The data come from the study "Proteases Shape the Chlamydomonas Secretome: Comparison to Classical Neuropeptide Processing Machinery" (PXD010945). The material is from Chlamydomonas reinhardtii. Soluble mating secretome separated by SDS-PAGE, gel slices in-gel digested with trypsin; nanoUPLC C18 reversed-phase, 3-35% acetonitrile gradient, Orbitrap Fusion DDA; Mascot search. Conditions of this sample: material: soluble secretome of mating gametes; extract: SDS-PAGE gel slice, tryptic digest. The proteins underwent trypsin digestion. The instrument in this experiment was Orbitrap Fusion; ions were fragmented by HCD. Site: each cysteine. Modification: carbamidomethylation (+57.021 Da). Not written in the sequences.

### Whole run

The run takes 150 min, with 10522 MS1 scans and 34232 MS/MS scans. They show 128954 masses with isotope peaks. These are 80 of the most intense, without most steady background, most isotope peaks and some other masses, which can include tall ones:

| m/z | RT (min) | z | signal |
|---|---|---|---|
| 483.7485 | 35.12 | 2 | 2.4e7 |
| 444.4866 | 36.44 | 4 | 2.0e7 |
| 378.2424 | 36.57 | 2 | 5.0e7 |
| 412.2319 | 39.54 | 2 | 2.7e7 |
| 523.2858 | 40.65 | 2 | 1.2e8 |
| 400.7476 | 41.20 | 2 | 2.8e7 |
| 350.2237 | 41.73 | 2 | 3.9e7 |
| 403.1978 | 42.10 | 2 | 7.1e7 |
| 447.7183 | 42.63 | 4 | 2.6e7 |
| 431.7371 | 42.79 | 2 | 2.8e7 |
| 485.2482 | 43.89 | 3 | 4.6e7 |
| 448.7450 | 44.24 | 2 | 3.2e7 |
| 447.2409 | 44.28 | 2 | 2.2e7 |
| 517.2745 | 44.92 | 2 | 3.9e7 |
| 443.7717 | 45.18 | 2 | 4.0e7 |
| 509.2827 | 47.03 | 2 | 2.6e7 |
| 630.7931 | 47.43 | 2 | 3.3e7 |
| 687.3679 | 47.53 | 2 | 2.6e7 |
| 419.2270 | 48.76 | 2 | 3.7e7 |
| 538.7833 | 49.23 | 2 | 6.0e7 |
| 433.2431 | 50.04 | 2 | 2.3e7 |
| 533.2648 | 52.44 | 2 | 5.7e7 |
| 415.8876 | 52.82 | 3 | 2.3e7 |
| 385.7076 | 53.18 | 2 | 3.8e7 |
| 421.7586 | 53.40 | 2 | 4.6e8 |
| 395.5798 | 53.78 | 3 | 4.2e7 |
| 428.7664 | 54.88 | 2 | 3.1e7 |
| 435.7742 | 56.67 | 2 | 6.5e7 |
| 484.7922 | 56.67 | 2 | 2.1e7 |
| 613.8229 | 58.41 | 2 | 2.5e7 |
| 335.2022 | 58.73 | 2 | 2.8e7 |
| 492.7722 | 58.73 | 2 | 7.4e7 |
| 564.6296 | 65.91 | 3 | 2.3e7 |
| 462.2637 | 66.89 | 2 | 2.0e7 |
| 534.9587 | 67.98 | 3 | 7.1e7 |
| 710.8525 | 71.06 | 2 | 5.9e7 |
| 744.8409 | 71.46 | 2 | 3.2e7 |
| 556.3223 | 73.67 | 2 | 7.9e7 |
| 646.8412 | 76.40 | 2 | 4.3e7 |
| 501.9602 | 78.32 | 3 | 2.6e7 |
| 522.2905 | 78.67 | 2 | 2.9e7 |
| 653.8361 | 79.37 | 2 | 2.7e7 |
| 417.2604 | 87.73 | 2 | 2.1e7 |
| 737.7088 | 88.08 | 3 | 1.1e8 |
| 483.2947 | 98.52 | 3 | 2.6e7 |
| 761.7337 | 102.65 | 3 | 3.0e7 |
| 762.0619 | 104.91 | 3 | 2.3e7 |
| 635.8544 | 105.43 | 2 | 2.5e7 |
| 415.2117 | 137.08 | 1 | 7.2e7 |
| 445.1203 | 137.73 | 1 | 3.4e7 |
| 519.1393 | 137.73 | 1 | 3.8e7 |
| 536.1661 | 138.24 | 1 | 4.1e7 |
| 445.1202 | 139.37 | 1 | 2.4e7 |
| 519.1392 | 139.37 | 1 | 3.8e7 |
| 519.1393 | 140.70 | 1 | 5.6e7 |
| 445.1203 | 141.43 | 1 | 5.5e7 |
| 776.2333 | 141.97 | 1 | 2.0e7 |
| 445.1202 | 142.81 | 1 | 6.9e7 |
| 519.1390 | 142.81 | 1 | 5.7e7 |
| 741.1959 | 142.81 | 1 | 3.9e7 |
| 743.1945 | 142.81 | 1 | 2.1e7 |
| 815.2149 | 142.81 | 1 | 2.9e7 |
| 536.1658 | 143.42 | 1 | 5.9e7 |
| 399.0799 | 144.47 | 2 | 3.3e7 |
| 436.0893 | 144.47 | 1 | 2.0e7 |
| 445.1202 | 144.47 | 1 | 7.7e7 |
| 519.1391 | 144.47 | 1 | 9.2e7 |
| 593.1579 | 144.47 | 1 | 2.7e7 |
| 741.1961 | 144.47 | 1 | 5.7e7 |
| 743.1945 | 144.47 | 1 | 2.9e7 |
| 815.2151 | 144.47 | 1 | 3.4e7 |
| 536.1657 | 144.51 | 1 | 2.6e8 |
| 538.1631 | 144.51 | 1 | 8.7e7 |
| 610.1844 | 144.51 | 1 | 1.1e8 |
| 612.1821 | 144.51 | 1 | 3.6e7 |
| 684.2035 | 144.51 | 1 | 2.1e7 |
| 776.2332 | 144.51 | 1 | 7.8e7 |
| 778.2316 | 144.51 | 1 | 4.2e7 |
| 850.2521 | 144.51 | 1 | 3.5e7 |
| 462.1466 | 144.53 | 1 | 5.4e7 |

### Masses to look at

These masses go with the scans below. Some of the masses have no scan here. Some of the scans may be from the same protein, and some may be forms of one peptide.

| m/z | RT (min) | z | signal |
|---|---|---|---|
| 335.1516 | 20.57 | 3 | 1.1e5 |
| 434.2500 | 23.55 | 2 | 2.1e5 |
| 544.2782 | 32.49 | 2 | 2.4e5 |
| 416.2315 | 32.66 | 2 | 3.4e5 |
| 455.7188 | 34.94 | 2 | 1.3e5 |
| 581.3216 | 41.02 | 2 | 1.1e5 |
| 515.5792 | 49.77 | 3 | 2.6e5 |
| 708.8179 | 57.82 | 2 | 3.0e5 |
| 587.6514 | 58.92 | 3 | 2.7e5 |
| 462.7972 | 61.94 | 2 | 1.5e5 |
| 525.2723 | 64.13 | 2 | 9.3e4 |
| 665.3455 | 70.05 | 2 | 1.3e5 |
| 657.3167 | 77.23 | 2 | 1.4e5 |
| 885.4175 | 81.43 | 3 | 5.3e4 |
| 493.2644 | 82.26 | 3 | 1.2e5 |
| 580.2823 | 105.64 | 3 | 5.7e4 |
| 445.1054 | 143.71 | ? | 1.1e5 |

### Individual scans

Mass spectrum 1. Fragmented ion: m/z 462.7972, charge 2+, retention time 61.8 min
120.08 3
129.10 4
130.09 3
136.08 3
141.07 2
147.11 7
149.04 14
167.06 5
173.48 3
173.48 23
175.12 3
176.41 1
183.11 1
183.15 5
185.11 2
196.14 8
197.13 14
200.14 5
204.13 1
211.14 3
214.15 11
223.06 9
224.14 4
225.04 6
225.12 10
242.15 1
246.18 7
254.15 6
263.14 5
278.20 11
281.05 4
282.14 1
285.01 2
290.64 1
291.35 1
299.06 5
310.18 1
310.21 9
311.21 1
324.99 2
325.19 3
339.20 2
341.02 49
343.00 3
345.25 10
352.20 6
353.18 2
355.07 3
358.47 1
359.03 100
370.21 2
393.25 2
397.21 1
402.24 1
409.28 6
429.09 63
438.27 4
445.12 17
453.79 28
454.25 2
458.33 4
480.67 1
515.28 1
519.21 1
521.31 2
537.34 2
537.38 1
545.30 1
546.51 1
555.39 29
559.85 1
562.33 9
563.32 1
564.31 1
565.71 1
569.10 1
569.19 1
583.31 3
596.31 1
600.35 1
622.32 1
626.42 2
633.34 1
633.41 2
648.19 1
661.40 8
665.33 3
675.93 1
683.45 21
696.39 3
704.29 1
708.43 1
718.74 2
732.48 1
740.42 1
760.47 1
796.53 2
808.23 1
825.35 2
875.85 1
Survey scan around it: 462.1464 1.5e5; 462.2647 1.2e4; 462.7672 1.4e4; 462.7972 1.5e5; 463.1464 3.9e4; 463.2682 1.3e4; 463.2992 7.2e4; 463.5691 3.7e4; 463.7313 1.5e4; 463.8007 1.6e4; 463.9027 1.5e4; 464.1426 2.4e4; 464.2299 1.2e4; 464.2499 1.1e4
Peaks accounted for:
* 129.10 = y1-H2O
* 130.09 = y1-NH3
* 147.11 = y1
* 214.15 = a2
* 224.14 = b2-H2O
* 225.12 = b2-NH3
* 242.15 = b2
* 246.18 = y2
* 278.20 = y5++
* 282.14 = b3-NH3
* 310.21 = internal-PIV
* 339.20 = internal-LGAP
* 345.25 = y3
* 352.20 = b4-H2O
* 353.18 = b4-NH3
* 370.21 = b4
* 409.28 = internal-PIVV
* 453.79 = parent-H2O++
* 458.33 = y4
* 555.39 = y5
* 562.33 = b6-H2O
* 563.32 = b6-NH3
* 626.42 = y6
* 661.40 = b7-H2O
* 683.45 = y7
* 760.47 = b8-H2O
* 796.53 = y8
Candidate sequences:
1. QLGAPIVVK [almost certain]
Protein: phosphoribosylamine--glycine ligase (CHLRE_18g749497v5, A0A2K3CNK2)

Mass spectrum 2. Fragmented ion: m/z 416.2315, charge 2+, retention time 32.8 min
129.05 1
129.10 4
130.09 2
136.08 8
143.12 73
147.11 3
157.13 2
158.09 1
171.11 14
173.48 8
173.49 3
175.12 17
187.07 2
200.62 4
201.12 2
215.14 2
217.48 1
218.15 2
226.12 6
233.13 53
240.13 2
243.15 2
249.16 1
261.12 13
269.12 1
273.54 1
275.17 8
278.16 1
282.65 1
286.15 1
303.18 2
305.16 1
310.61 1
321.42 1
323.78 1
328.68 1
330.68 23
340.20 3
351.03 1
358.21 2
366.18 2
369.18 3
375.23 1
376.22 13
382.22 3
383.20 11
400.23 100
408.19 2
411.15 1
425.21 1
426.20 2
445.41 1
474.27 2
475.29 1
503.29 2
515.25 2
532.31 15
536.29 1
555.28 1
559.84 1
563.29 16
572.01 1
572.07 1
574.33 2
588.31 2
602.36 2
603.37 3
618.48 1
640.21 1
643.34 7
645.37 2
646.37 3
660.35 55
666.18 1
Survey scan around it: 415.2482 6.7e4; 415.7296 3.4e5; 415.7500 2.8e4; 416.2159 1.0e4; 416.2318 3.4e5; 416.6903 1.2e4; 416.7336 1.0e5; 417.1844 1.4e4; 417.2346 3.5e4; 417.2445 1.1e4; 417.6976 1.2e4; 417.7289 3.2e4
Peaks accounted for:
* 129.10 = y1-H2O
* 130.09 = y1-NH3
* 143.12 = a2
* 147.11 = y1
* 171.11 = b2
* 201.12 = y2-NH3
* 218.15 = y2
* 275.17 = y3
* 358.21 = y4-H2O
* 376.22 = y4
* 475.29 = y5
* 532.31 = y6
* 643.34 = y7-H2O
Candidate sequences:
1. GLEGVTGAK [almost certain]
Protein: phosphoribosylamine--glycine ligase (CHLRE_18g749497v5, A0A2K3CNK2)

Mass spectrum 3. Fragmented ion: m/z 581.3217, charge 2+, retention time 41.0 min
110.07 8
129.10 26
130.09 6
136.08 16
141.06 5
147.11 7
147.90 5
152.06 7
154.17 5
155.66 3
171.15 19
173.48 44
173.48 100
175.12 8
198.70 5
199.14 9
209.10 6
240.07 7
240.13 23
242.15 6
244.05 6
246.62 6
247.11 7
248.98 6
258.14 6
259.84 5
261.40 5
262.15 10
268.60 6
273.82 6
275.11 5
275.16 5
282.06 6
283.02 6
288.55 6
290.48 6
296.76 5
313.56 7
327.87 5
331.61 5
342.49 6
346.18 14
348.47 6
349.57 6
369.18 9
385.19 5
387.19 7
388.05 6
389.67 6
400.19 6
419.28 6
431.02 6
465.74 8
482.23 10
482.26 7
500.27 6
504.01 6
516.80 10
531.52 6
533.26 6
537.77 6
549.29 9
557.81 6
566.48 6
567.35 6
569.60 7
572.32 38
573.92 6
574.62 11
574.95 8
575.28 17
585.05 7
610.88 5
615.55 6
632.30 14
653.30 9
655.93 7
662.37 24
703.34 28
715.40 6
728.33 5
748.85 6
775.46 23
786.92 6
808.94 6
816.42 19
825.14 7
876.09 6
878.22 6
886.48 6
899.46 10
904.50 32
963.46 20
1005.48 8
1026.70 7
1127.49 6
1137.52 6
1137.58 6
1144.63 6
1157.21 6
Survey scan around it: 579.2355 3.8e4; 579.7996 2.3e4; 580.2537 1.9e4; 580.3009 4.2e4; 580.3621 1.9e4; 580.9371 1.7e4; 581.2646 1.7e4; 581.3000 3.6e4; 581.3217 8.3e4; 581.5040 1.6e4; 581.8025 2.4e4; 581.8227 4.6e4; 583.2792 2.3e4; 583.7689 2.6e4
Peaks accounted for:
* 129.10 = y1-H2O
* 130.09 = y1-NH3
* 147.11 = y1
* 240.13 = b2-H2O
* 258.14 = b2
* 369.18 = b3-H2O
* 387.19 = b3
* 482.26 = b4-H2O
* 500.27 = b4
* 516.80 = y9++
* 549.29 = y5
* 572.32 = parent-H2O++
* 662.37 = y6
* 775.46 = y7
* 886.48 = y8-H2O
* 904.50 = y8
Candidate sequences:
1. EKEILSDTVK [almost certain]
Protein: Lon N-terminal domain-containing protein (CHLRE_02g141550v5, A0A2K3E436)
Looks chimeric with: VVM(+15.99)LAQEEAR/2 at m/z 581.30, with y1 175.12, b2 199.14, b3 346.18, y5 632.30, y6 703.34, y7 816.42, y8 963.46

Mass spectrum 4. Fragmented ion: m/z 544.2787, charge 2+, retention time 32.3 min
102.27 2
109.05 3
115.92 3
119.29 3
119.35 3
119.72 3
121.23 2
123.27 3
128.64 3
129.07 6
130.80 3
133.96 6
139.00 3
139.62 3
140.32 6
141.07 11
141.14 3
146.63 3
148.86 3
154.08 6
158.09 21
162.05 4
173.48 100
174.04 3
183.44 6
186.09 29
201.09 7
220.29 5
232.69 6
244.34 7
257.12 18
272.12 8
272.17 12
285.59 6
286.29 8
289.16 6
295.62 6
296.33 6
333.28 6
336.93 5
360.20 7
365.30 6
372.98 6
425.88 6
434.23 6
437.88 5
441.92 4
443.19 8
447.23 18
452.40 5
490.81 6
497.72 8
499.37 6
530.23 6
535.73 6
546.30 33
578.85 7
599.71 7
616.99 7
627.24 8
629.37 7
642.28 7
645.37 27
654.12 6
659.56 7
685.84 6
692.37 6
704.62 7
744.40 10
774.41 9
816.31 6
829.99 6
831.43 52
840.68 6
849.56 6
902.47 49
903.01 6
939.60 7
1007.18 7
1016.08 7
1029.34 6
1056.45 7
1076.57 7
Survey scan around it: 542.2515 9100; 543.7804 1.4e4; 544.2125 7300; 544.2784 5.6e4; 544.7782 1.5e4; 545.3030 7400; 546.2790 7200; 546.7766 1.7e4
Peaks accounted for:
* 158.09 = a2
* 186.09 = b2
* 257.12 = b3
* 289.16 = y3
* 360.20 = y4
* 443.19 = b5
* 447.23 = y5
* 546.30 = y6
* 645.37 = y7
* 774.41 = y8
* 831.43 = y9
* 902.47 = y10
Candidate sequences:
1. NAAGEVVSAGGR [almost certain]
Protein: phosphoribosylamine--glycine ligase (CHLRE_18g749497v5, A0A2K3CNK2)

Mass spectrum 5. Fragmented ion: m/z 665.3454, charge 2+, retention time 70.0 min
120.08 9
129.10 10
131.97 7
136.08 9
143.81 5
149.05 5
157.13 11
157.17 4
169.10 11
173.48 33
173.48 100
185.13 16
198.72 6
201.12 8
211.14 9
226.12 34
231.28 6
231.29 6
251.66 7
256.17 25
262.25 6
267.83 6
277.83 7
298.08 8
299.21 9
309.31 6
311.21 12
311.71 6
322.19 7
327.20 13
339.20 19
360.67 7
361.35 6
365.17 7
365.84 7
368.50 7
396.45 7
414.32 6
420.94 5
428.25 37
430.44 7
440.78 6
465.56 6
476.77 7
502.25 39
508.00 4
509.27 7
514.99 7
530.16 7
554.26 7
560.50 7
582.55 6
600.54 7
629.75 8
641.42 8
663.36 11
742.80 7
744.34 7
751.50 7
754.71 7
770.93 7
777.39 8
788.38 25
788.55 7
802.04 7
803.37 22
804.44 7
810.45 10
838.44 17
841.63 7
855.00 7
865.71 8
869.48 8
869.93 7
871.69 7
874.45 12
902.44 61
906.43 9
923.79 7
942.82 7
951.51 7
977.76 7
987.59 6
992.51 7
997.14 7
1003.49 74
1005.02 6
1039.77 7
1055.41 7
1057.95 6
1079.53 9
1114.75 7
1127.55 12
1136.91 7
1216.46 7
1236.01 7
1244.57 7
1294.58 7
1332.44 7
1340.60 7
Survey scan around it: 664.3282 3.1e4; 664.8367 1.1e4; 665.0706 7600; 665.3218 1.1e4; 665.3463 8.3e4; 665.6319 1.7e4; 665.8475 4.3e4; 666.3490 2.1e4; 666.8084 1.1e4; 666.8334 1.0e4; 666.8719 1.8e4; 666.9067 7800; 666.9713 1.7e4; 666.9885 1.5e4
Peaks accounted for:
* 157.13 = a2
* 185.13 = b2
* 256.17 = b3
* 299.21 = a4
* 327.20 = b4
* 502.25 = y8++
* 777.39 = y6
* 906.43 = y7
* 1003.49 = y8
* 1127.55 = y10-H2O
Candidate sequences:
1. LAAAPESLELCR [highly likely]
Protein: IC97/Casc1 N-terminal domain-containing protein (CHLRE_14g631200v5, A0A2K3CYR5)

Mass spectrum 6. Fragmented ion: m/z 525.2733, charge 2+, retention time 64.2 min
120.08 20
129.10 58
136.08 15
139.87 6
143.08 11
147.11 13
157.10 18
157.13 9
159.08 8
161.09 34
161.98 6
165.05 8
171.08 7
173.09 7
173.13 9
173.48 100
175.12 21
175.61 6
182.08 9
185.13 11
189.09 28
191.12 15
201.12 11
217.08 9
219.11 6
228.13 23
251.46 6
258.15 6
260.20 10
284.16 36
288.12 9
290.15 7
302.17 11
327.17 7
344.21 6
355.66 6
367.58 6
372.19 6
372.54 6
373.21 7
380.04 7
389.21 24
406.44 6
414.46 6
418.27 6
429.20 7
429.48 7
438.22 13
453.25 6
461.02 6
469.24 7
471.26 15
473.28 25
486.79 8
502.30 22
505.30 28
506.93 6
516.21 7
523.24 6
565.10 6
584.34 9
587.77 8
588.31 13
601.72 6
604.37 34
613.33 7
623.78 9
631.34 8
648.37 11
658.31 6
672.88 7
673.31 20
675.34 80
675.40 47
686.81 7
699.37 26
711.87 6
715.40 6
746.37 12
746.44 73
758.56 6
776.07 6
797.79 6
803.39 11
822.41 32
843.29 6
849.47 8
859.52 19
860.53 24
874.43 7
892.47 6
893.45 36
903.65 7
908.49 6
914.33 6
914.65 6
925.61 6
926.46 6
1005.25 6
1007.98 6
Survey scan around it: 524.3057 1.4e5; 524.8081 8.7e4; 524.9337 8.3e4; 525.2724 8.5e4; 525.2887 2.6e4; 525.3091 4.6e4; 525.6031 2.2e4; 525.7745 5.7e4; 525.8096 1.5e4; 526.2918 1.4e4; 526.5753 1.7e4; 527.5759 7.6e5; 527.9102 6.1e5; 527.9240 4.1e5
Peaks accounted for:
* 120.08 = imm. F
* 129.10 = a2
* 157.10 = b2
* 175.12 = y1
* 228.13 = b3
* 438.22 = y8-H2O++
* 473.28 = y4
* 588.31 = y5
* 658.31 = y6-NH3
* 675.34 = y6
* 822.41 = y7
* 893.45 = y8
Candidate sequences:
1. GVAFSDALNR [almost certain]
Protein: IC97/Casc1 N-terminal domain-containing protein (CHLRE_14g631200v5, A0A2K3CYR5)
Looks chimeric with: KAGVDIDAGDELVDR/3 at m/z 524.93, with y2 290.15, y3 389.21, b5 471.26, y4 502.30, b6 584.34, y5 631.34, b7 699.37, y6 746.37, y7 803.39, y8 874.43

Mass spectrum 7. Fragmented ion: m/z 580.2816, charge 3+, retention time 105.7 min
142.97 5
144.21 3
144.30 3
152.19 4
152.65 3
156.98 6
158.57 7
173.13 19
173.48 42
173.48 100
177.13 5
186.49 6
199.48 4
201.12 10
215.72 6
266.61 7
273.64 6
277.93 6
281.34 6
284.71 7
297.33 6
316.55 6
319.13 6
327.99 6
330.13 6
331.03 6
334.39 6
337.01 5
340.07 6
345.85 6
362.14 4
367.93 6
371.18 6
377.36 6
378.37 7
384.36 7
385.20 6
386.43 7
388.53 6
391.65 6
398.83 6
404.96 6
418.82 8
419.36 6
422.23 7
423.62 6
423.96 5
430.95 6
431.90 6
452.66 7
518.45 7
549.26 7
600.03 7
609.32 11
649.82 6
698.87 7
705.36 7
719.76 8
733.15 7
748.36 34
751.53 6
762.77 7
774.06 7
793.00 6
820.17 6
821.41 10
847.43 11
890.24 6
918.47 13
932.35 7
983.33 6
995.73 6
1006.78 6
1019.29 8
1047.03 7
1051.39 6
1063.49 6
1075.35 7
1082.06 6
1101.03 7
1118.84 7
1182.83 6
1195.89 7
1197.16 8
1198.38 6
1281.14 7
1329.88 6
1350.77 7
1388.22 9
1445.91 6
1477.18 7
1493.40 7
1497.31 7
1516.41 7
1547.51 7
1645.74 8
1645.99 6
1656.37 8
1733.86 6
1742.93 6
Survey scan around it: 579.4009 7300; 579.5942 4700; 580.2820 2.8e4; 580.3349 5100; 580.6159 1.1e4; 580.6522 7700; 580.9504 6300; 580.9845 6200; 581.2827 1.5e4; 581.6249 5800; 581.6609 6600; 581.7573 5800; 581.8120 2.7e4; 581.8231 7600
Peaks accounted for:
* 173.13 = a2
* 201.12 = b2
* 748.36 = y6
* 847.43 = y7
* 918.47 = y8
Candidate sequences:
1. TVEEAYQAVDDMLVR [highly likely]
Protein: phosphoribosylamine--glycine ligase (CHLRE_18g749497v5, A0A2K3CNK2)

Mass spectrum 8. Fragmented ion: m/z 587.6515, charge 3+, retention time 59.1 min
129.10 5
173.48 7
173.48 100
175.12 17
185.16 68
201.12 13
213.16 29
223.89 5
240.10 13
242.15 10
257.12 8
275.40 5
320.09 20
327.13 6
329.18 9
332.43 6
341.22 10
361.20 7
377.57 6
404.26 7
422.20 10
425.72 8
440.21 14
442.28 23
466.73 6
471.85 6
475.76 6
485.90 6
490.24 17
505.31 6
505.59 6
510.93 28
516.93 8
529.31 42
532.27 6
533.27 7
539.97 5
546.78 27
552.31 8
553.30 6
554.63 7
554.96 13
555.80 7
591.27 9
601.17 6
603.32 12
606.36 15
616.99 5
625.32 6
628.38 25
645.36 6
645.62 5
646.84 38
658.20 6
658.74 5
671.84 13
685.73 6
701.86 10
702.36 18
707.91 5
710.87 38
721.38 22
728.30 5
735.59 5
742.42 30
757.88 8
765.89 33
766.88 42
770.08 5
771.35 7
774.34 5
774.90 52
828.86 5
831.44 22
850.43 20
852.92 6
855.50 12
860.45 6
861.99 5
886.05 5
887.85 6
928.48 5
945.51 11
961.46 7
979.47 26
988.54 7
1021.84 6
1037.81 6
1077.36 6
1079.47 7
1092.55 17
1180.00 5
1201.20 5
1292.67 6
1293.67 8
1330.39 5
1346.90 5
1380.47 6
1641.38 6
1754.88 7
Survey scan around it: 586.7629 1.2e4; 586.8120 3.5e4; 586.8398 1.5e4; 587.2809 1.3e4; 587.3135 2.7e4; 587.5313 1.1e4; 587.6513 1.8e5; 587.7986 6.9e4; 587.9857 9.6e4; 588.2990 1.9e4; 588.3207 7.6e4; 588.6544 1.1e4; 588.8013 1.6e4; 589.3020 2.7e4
Peaks accounted for:
* 175.12 = y1
* 185.16 = a2
* 201.12 = internal-SL
* 213.16 = b2
* 242.15 = internal-LQ
* 257.12 = internal-QQ
* 329.18 = internal-QSL
* 341.22 = b3
* 361.20 = y6++
* 404.26 = y3
* 425.72 = y7++
* 490.24 = y8++
* 505.31 = y4
* 516.93 = y13+++
* 546.78 = y9++
* 554.63 = y14+++
* 554.96 = y14+++ isotope
* 603.32 = y10++
* 606.36 = y5
* 646.84 = y11++
* 701.86 = y12-H2O++
* 702.36 = y12-NH3++
* 710.87 = y12++
* 721.38 = y6
* 765.89 = y13-H2O++
* 774.90 = y13++
* 831.44 = y14++
* 850.43 = y7
* 961.46 = y8-H2O
* 979.47 = y8
* 1092.55 = y9
* 1292.67 = y11
* 1293.67 = y11 isotope
Candidate sequences:
1. VLQQSLLEEDTTTKR [almost certain]
Protein: Lon N-terminal domain-containing protein (CHLRE_02g141550v5, A0A2K3E436)

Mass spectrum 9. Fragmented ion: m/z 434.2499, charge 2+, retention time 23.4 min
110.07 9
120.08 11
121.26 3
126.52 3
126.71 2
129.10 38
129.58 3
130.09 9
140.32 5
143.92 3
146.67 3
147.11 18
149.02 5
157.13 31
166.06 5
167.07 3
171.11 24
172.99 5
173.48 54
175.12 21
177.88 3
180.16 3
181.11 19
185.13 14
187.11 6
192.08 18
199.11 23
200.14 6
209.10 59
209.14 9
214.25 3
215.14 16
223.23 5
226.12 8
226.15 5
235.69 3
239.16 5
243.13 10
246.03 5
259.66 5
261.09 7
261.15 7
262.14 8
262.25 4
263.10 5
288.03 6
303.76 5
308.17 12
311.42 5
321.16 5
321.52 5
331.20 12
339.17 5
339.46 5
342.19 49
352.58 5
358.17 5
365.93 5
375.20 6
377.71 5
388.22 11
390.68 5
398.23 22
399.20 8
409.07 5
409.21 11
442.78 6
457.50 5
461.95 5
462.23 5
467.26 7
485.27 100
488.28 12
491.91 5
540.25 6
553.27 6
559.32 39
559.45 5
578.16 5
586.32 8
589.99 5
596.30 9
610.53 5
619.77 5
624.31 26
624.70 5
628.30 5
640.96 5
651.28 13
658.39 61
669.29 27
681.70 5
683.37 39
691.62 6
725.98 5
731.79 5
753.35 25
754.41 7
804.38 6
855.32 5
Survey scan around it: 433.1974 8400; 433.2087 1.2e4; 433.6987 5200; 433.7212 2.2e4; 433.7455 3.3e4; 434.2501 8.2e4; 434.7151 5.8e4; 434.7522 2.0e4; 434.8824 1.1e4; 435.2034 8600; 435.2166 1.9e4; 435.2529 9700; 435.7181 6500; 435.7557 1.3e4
Peaks accounted for:
* 129.10 = y1-H2O
* 130.09 = y1-NH3
* 147.11 = y1
* 157.13 = a2
* 185.13 = b2
* 331.20 = y3
* 339.17 = internal-PGPS
* 342.19 = y7++
* 377.71 = y8++
* 388.22 = y4
* 467.26 = y5-H2O
* 485.27 = y5
* 586.32 = y6
* 683.37 = y7
* 754.41 = y8
Candidate sequences:
1. LAPTPGPSK [almost certain]
Protein: Uncharacterized protein (CHLRE_16g657550v5, A0A2K3CTA4)
Looks chimeric with: AHVALAER/2 at m/z 433.75, with y1 175.12, b2 209.10, b3 308.17, y3 375.20, y4 488.28, y5 559.32, y6 658.39

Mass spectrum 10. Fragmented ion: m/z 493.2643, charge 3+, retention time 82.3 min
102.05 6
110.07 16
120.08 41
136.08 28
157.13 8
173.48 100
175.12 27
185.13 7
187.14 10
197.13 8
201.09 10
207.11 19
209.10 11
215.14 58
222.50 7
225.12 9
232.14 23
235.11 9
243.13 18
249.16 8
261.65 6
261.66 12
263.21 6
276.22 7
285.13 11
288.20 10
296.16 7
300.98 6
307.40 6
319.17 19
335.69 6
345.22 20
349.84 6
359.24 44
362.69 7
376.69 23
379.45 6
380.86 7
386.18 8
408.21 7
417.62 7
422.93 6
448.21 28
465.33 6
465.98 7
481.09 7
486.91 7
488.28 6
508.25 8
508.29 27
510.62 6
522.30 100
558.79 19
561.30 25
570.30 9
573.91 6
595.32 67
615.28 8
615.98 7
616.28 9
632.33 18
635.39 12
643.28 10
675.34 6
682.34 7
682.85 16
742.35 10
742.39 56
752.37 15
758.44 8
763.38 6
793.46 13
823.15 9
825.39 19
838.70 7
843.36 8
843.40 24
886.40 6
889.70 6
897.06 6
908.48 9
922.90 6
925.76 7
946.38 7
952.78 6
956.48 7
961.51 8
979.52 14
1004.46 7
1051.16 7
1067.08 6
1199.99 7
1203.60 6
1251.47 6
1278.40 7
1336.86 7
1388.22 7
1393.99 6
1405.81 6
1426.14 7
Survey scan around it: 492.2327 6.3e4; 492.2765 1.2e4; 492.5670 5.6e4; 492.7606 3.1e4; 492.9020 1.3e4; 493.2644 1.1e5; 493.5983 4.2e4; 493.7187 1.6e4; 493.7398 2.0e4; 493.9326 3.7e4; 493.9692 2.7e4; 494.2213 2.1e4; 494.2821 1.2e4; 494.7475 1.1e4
Peaks accounted for:
* 110.07 = imm. H
* 120.08 = imm. F
* 136.08 = imm. Y
* 175.12 = y1
* 187.14 = a2
* 197.13 = b2-H2O
* 215.14 = b2
* 261.66 = y4++
* 288.20 = y2
* 359.24 = y3
* 386.18 = internal-TFH
* 522.30 = y4
* 558.79 = y10++
* 570.30 = b5
* 635.39 = y5
* 682.85 = y12++
* 742.35 = b7
* 793.46 = y7
* 825.39 = b8-H2O
* 843.40 = b8
* 908.48 = y8
* 956.48 = b9
* 961.51 = y9-H2O
* 979.52 = y9
Candidate sequences:
1. ITFHAN(+0.98)GTIYALR [almost certain]
Protein: Uncharacterized protein (CHLRE_16g657550v5, A0A2K3CTA4)

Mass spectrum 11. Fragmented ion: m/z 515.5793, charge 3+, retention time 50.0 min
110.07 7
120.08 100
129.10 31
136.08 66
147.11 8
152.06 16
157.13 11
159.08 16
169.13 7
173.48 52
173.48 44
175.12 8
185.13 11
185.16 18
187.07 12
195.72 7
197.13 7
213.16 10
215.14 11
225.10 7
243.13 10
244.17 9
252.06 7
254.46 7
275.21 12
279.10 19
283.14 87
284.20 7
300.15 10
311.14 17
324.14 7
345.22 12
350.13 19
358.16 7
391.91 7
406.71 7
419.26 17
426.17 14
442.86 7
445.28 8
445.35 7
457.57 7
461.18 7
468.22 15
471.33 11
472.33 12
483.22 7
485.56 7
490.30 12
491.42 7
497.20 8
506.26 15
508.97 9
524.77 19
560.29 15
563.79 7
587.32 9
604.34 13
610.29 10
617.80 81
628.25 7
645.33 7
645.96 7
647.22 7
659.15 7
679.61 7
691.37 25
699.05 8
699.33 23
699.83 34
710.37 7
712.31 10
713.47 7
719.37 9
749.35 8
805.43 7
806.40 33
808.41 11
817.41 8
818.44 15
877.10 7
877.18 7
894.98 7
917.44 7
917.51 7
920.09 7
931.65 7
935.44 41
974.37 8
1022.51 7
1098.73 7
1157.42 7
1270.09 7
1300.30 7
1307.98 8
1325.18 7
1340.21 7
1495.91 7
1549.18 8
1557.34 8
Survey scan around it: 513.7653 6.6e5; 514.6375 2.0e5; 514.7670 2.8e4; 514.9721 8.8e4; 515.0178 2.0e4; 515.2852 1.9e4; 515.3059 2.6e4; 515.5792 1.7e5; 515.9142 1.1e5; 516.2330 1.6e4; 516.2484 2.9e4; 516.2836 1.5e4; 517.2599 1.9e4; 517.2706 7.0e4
Peaks accounted for:
* 120.08 = imm. F
* 129.10 = y1-H2O
* 136.08 = imm. Y
* 147.11 = y1
* 157.13 = internal-AL-CO
* 159.08 = internal-AS
* 185.13 = internal-AL
* 187.07 = internal-DA
* 215.14 = internal-LE-CO
* 243.13 = internal-LE
* 275.21 = y2
* 279.10 = internal-YD
* 283.14 = a2
* 300.15 = internal-DAL
* 311.14 = b2
* 350.13 = internal-YDA
* 358.16 = internal-LED
* 419.26 = y4
* 426.17 = b3
* 468.22 = y9++
* 490.30 = y5
* 497.20 = b4
* 524.77 = y10++
* 560.29 = y11++
* 587.32 = y6-NH3
* 604.34 = y6
* 610.29 = b5
* 617.80 = y12++
* 691.37 = y7
* 699.33 = y13++
* 699.83 = y13++ isotope
* 806.40 = y8
* 917.44 = y9-H2O
* 935.44 = y9
Candidate sequences:
1. FYDALEDSNASGKK [almost certain]
Protein: Uncharacterized protein (CHLRE_16g657550v5, A0A2K3CTA4)

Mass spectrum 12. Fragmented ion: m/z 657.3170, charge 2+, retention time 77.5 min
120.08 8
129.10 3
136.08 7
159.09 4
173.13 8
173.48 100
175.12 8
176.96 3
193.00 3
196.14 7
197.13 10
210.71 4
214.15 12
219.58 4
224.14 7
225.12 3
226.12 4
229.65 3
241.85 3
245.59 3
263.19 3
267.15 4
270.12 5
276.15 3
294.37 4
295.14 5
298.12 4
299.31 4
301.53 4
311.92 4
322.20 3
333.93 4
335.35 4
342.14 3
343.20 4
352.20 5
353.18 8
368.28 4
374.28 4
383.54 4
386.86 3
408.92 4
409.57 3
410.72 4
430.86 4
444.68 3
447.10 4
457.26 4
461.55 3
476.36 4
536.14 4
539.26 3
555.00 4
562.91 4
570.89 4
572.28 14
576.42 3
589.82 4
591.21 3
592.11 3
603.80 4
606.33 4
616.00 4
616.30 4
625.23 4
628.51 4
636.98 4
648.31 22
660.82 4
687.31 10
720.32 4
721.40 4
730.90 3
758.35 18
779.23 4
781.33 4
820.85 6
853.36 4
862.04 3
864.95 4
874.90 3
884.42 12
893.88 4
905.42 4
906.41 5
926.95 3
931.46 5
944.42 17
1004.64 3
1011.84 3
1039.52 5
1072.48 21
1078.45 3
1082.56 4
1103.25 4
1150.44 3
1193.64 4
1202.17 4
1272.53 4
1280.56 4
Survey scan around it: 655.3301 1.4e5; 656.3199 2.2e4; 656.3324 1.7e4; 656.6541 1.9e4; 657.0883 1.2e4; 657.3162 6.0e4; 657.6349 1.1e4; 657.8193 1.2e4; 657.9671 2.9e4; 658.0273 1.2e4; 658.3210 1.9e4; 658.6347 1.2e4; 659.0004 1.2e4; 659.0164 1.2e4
Peaks accounted for:
* 136.08 = imm. Y
* 159.09 = imm. W
* 175.12 = y1
* 214.15 = a2
* 224.14 = b2-H2O
* 225.12 = b2-NH3
* 352.20 = b3-H2O
* 353.18 = b3-NH3
* 539.26 = b4-NH3
* 572.28 = y4
* 648.31 = parent-H2O++
* 687.31 = y5
* 758.35 = y6
* 944.42 = y7
* 1072.48 = y8
Candidate sequences:
1. QIQWADAYYR [almost certain]
Protein: phosphoribosylamine--glycine ligase (CHLRE_18g749497v5, A0A2K3CNK2)

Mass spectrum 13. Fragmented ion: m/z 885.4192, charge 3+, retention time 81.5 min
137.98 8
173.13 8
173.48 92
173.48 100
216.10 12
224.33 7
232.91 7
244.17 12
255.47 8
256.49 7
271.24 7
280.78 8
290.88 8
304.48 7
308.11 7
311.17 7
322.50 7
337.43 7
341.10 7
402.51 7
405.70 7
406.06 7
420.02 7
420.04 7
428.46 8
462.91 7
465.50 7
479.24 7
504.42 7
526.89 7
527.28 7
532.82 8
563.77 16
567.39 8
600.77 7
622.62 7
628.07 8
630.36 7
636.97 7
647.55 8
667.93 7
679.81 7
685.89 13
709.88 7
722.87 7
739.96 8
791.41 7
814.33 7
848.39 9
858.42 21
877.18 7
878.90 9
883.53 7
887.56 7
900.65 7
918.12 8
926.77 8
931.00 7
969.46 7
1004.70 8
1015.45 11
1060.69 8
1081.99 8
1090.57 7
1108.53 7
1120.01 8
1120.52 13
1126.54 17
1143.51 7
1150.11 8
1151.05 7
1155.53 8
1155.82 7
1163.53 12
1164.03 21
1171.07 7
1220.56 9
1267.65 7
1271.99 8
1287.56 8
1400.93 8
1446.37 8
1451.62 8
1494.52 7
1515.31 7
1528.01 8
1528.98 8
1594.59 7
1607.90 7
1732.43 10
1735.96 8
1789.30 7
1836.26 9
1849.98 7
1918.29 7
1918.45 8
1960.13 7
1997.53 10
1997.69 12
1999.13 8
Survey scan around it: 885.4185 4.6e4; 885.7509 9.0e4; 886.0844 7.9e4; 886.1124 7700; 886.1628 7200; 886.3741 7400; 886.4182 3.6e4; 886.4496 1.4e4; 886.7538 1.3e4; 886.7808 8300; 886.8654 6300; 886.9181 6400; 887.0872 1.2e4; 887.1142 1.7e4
Peaks accounted for:
* 173.13 = a2
* 244.17 = y2
* 311.17 = b3-H2O
* 563.77 = y11++
* 858.42 = y8
* 1081.99 = b20-H2O++
* 1108.53 = y11-H2O
* 1120.01 = y20++
* 1120.52 = y20++ isotope
* 1126.54 = y11
* 1163.53 = y21++
* 1164.03 = y21++ isotope
Candidate sequences:
1. LSQSPLCNHLFCAPGNPGTETEPK [about even]
Protein: phosphoribosylamine--glycine ligase (CHLRE_18g749497v5, A0A2K3CNK2), if the peptide is right

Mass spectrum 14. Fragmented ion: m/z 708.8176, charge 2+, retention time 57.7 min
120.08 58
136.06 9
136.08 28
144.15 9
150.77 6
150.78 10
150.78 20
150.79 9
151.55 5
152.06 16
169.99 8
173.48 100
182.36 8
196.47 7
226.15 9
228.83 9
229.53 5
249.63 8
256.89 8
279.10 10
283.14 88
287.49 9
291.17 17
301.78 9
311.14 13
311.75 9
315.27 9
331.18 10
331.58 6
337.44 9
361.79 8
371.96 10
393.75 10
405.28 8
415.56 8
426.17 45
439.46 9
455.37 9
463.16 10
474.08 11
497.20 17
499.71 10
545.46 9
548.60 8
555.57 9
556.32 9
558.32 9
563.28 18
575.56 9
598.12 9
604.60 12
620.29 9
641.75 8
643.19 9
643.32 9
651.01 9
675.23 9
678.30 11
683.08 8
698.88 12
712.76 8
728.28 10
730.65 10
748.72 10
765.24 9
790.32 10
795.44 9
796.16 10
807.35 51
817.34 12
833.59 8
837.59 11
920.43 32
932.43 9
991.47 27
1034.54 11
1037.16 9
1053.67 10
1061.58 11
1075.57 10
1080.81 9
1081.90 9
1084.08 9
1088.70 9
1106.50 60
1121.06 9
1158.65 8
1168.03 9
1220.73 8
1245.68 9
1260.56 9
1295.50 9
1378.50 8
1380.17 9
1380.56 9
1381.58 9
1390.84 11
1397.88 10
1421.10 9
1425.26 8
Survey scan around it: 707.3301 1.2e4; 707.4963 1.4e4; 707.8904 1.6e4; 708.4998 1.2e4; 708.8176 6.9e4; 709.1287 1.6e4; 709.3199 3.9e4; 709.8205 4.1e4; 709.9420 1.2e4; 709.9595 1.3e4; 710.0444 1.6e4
Relative to scan 11, this peptide measures about 128.10 Da lighter. Shared peaks include scan 11's b2, b3 and b4. Moved by the same mass: that scan's y4 to 291.17 (y3 here), y7 to 563.28 (y6 here), y8 to 678.30 (y7 here), y9 to 807.35 (y8 here).
Peaks accounted for:
* 120.08 = imm. F
* 136.08 = imm. Y
* 283.14 = a2
* 291.17 = y3
* 311.14 = b2
* 426.17 = b3
* 497.20 = b4
* 563.28 = y6
* 678.30 = y7
* 790.32 = y8-NH3
* 807.35 = y8
* 920.43 = y9
* 991.47 = y10
* 1106.50 = y11
Candidate sequences:
1. FYDALEDSNASGK [almost certain]
Protein: Uncharacterized protein (CHLRE_16g657550v5, A0A2K3CTA4)

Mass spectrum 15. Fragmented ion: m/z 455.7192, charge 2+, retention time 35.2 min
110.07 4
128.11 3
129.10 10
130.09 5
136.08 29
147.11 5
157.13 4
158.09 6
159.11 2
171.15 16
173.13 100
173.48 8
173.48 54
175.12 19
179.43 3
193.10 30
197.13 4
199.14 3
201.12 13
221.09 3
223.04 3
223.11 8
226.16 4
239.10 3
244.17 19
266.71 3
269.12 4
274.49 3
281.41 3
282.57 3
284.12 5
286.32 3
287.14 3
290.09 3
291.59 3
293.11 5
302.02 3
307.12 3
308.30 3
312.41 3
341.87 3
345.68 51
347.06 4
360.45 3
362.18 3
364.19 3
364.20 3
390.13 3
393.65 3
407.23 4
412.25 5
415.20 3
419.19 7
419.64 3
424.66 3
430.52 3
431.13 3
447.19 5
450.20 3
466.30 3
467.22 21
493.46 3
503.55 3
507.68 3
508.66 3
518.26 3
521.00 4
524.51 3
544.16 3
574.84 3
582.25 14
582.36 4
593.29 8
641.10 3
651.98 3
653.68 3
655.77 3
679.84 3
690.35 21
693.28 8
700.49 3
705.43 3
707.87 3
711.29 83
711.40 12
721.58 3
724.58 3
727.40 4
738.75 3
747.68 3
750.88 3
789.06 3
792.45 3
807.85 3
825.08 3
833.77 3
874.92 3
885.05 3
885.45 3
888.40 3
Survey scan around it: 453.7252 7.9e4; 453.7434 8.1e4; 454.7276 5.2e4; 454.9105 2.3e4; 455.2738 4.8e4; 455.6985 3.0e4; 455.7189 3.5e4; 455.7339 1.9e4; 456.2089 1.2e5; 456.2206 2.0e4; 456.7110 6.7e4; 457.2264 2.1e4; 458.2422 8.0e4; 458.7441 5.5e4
Peaks accounted for:
* 129.10 = y1-H2O
* 130.09 = y1-NH3
* 136.08 = imm. Y
* 147.11 = y1
* 193.10 = a2
* 221.09 = b2
* 226.16 = y2-H2O
* 244.17 = y2
* 284.12 = internal-PGE
* 345.68 = y6++
* 407.23 = y3
* 447.19 = internal-YPGE
* 518.26 = y4-H2O
* 593.29 = y5
* 690.35 = y6
Candidate sequences:
1. GYPGEYPK [almost certain]
Protein: phosphoribosylamine--glycine ligase (CHLRE_18g749497v5, A0A2K3CNK2)

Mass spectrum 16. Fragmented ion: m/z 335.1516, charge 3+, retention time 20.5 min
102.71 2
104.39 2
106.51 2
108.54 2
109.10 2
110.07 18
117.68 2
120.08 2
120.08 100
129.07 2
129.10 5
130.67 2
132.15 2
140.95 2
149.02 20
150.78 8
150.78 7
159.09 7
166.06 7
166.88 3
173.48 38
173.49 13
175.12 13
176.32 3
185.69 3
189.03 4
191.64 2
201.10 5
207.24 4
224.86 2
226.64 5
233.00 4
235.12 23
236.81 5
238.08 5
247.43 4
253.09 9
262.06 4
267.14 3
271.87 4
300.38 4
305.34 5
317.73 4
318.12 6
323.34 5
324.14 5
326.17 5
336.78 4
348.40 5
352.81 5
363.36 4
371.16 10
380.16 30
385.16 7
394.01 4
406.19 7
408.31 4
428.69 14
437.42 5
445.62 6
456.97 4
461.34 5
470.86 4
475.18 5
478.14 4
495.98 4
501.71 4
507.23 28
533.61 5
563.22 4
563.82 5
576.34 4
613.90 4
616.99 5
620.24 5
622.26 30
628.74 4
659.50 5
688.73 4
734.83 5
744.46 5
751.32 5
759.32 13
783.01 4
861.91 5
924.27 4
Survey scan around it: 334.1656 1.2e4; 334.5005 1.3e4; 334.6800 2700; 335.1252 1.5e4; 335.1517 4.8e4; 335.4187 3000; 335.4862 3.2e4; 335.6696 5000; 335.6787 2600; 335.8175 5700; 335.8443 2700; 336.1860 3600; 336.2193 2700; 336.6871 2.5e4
Peaks accounted for:
* 110.07 = imm. H
* 120.08 = imm. F
* 175.12 = y1
* 235.12 = internal-PH
* 253.09 = internal-HD
* 318.12 = y2-NH3
* 371.16 = y6-H2O++
* 380.16 = y6++
* 406.19 = y3
* 428.69 = y7++
* 507.23 = y4
* 622.26 = y5
* 759.32 = y6
Candidate sequences:
1. FPHDTACR [almost certain]
Protein: Uncharacterized protein (CHLRE_16g657550v5, A0A2K3CTA4)

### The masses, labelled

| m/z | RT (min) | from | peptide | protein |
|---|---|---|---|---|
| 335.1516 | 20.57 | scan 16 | FPHDTACR | Uncharacterized protein (A0A2K3CTA4) |
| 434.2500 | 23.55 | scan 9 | LAPTPGPSK | Uncharacterized protein (A0A2K3CTA4) |
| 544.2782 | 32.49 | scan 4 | NAAGEVVSAGGR | phosphoribosylamine--glycine ligase (A0A2K3CNK2) |
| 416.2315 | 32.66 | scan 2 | GLEGVTGAK | phosphoribosylamine--glycine ligase (A0A2K3CNK2) |
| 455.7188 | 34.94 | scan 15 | GYPGEYPK | phosphoribosylamine--glycine ligase (A0A2K3CNK2) |
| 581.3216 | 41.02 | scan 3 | EKEILSDTVK | Lon N-terminal domain-containing protein (A0A2K3E436) |
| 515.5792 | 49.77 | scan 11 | FYDALEDSNASGKK | Uncharacterized protein (A0A2K3CTA4) |
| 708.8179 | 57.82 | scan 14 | FYDALEDSNASGK | Uncharacterized protein (A0A2K3CTA4) |
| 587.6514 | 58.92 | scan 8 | VLQQSLLEEDTTTKR | Lon N-terminal domain-containing protein (A0A2K3E436) |
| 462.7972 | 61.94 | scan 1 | QLGAPIVVK | phosphoribosylamine--glycine ligase (A0A2K3CNK2) |
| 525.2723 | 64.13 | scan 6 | GVAFSDALNR | IC97/Casc1 N-terminal domain-containing protein (A0A2K3CYR5) |
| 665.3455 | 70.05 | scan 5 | LAAAPESLELCR | IC97/Casc1 N-terminal domain-containing protein (A0A2K3CYR5) |
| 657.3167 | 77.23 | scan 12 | QIQWADAYYR | phosphoribosylamine--glycine ligase (A0A2K3CNK2) |
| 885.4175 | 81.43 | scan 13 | LSQSPLCNHLFCAPGNPGTETEPK (uncertain) | phosphoribosylamine--glycine ligase (A0A2K3CNK2), if the peptide is right |
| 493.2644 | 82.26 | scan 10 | ITFHAN(+0.98)GTIYALR | Uncharacterized protein (A0A2K3CTA4) |
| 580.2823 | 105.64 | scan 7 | TVEEAYQAVDDMLVR | phosphoribosylamine--glycine ligase (A0A2K3CNK2) |
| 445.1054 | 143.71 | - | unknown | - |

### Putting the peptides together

- Scans 1, 2, 4, 7, 12 and 15: 6 peptides of phosphoribosylamine--glycine ligase (CHLRE_18g749497v5, A0A2K3CNK2). These scans cover residues 169-177, 192-206, 371-378, 384-392, 401-412 and 436-445 of its 461 residues. Scan 13 may belong here too.
- Scans 3 and 8: 2 peptides of Lon N-terminal domain-containing protein (CHLRE_02g141550v5, A0A2K3E436). These scans cover residues 171-185 and 189-198 of its 230 residues.
- Scans 5 and 6: 2 peptides of IC97/Casc1 N-terminal domain-containing protein (CHLRE_14g631200v5, A0A2K3CYR5). These scans cover residues 664-673 and 726-737 of its 760 residues.
- Scans 9, 10, 11, 14 and 16: 5 peptides of Uncharacterized protein (CHLRE_16g657550v5, A0A2K3CTA4). These scans cover residues 22-30, 61-74 and 104-124 of its 588 residues.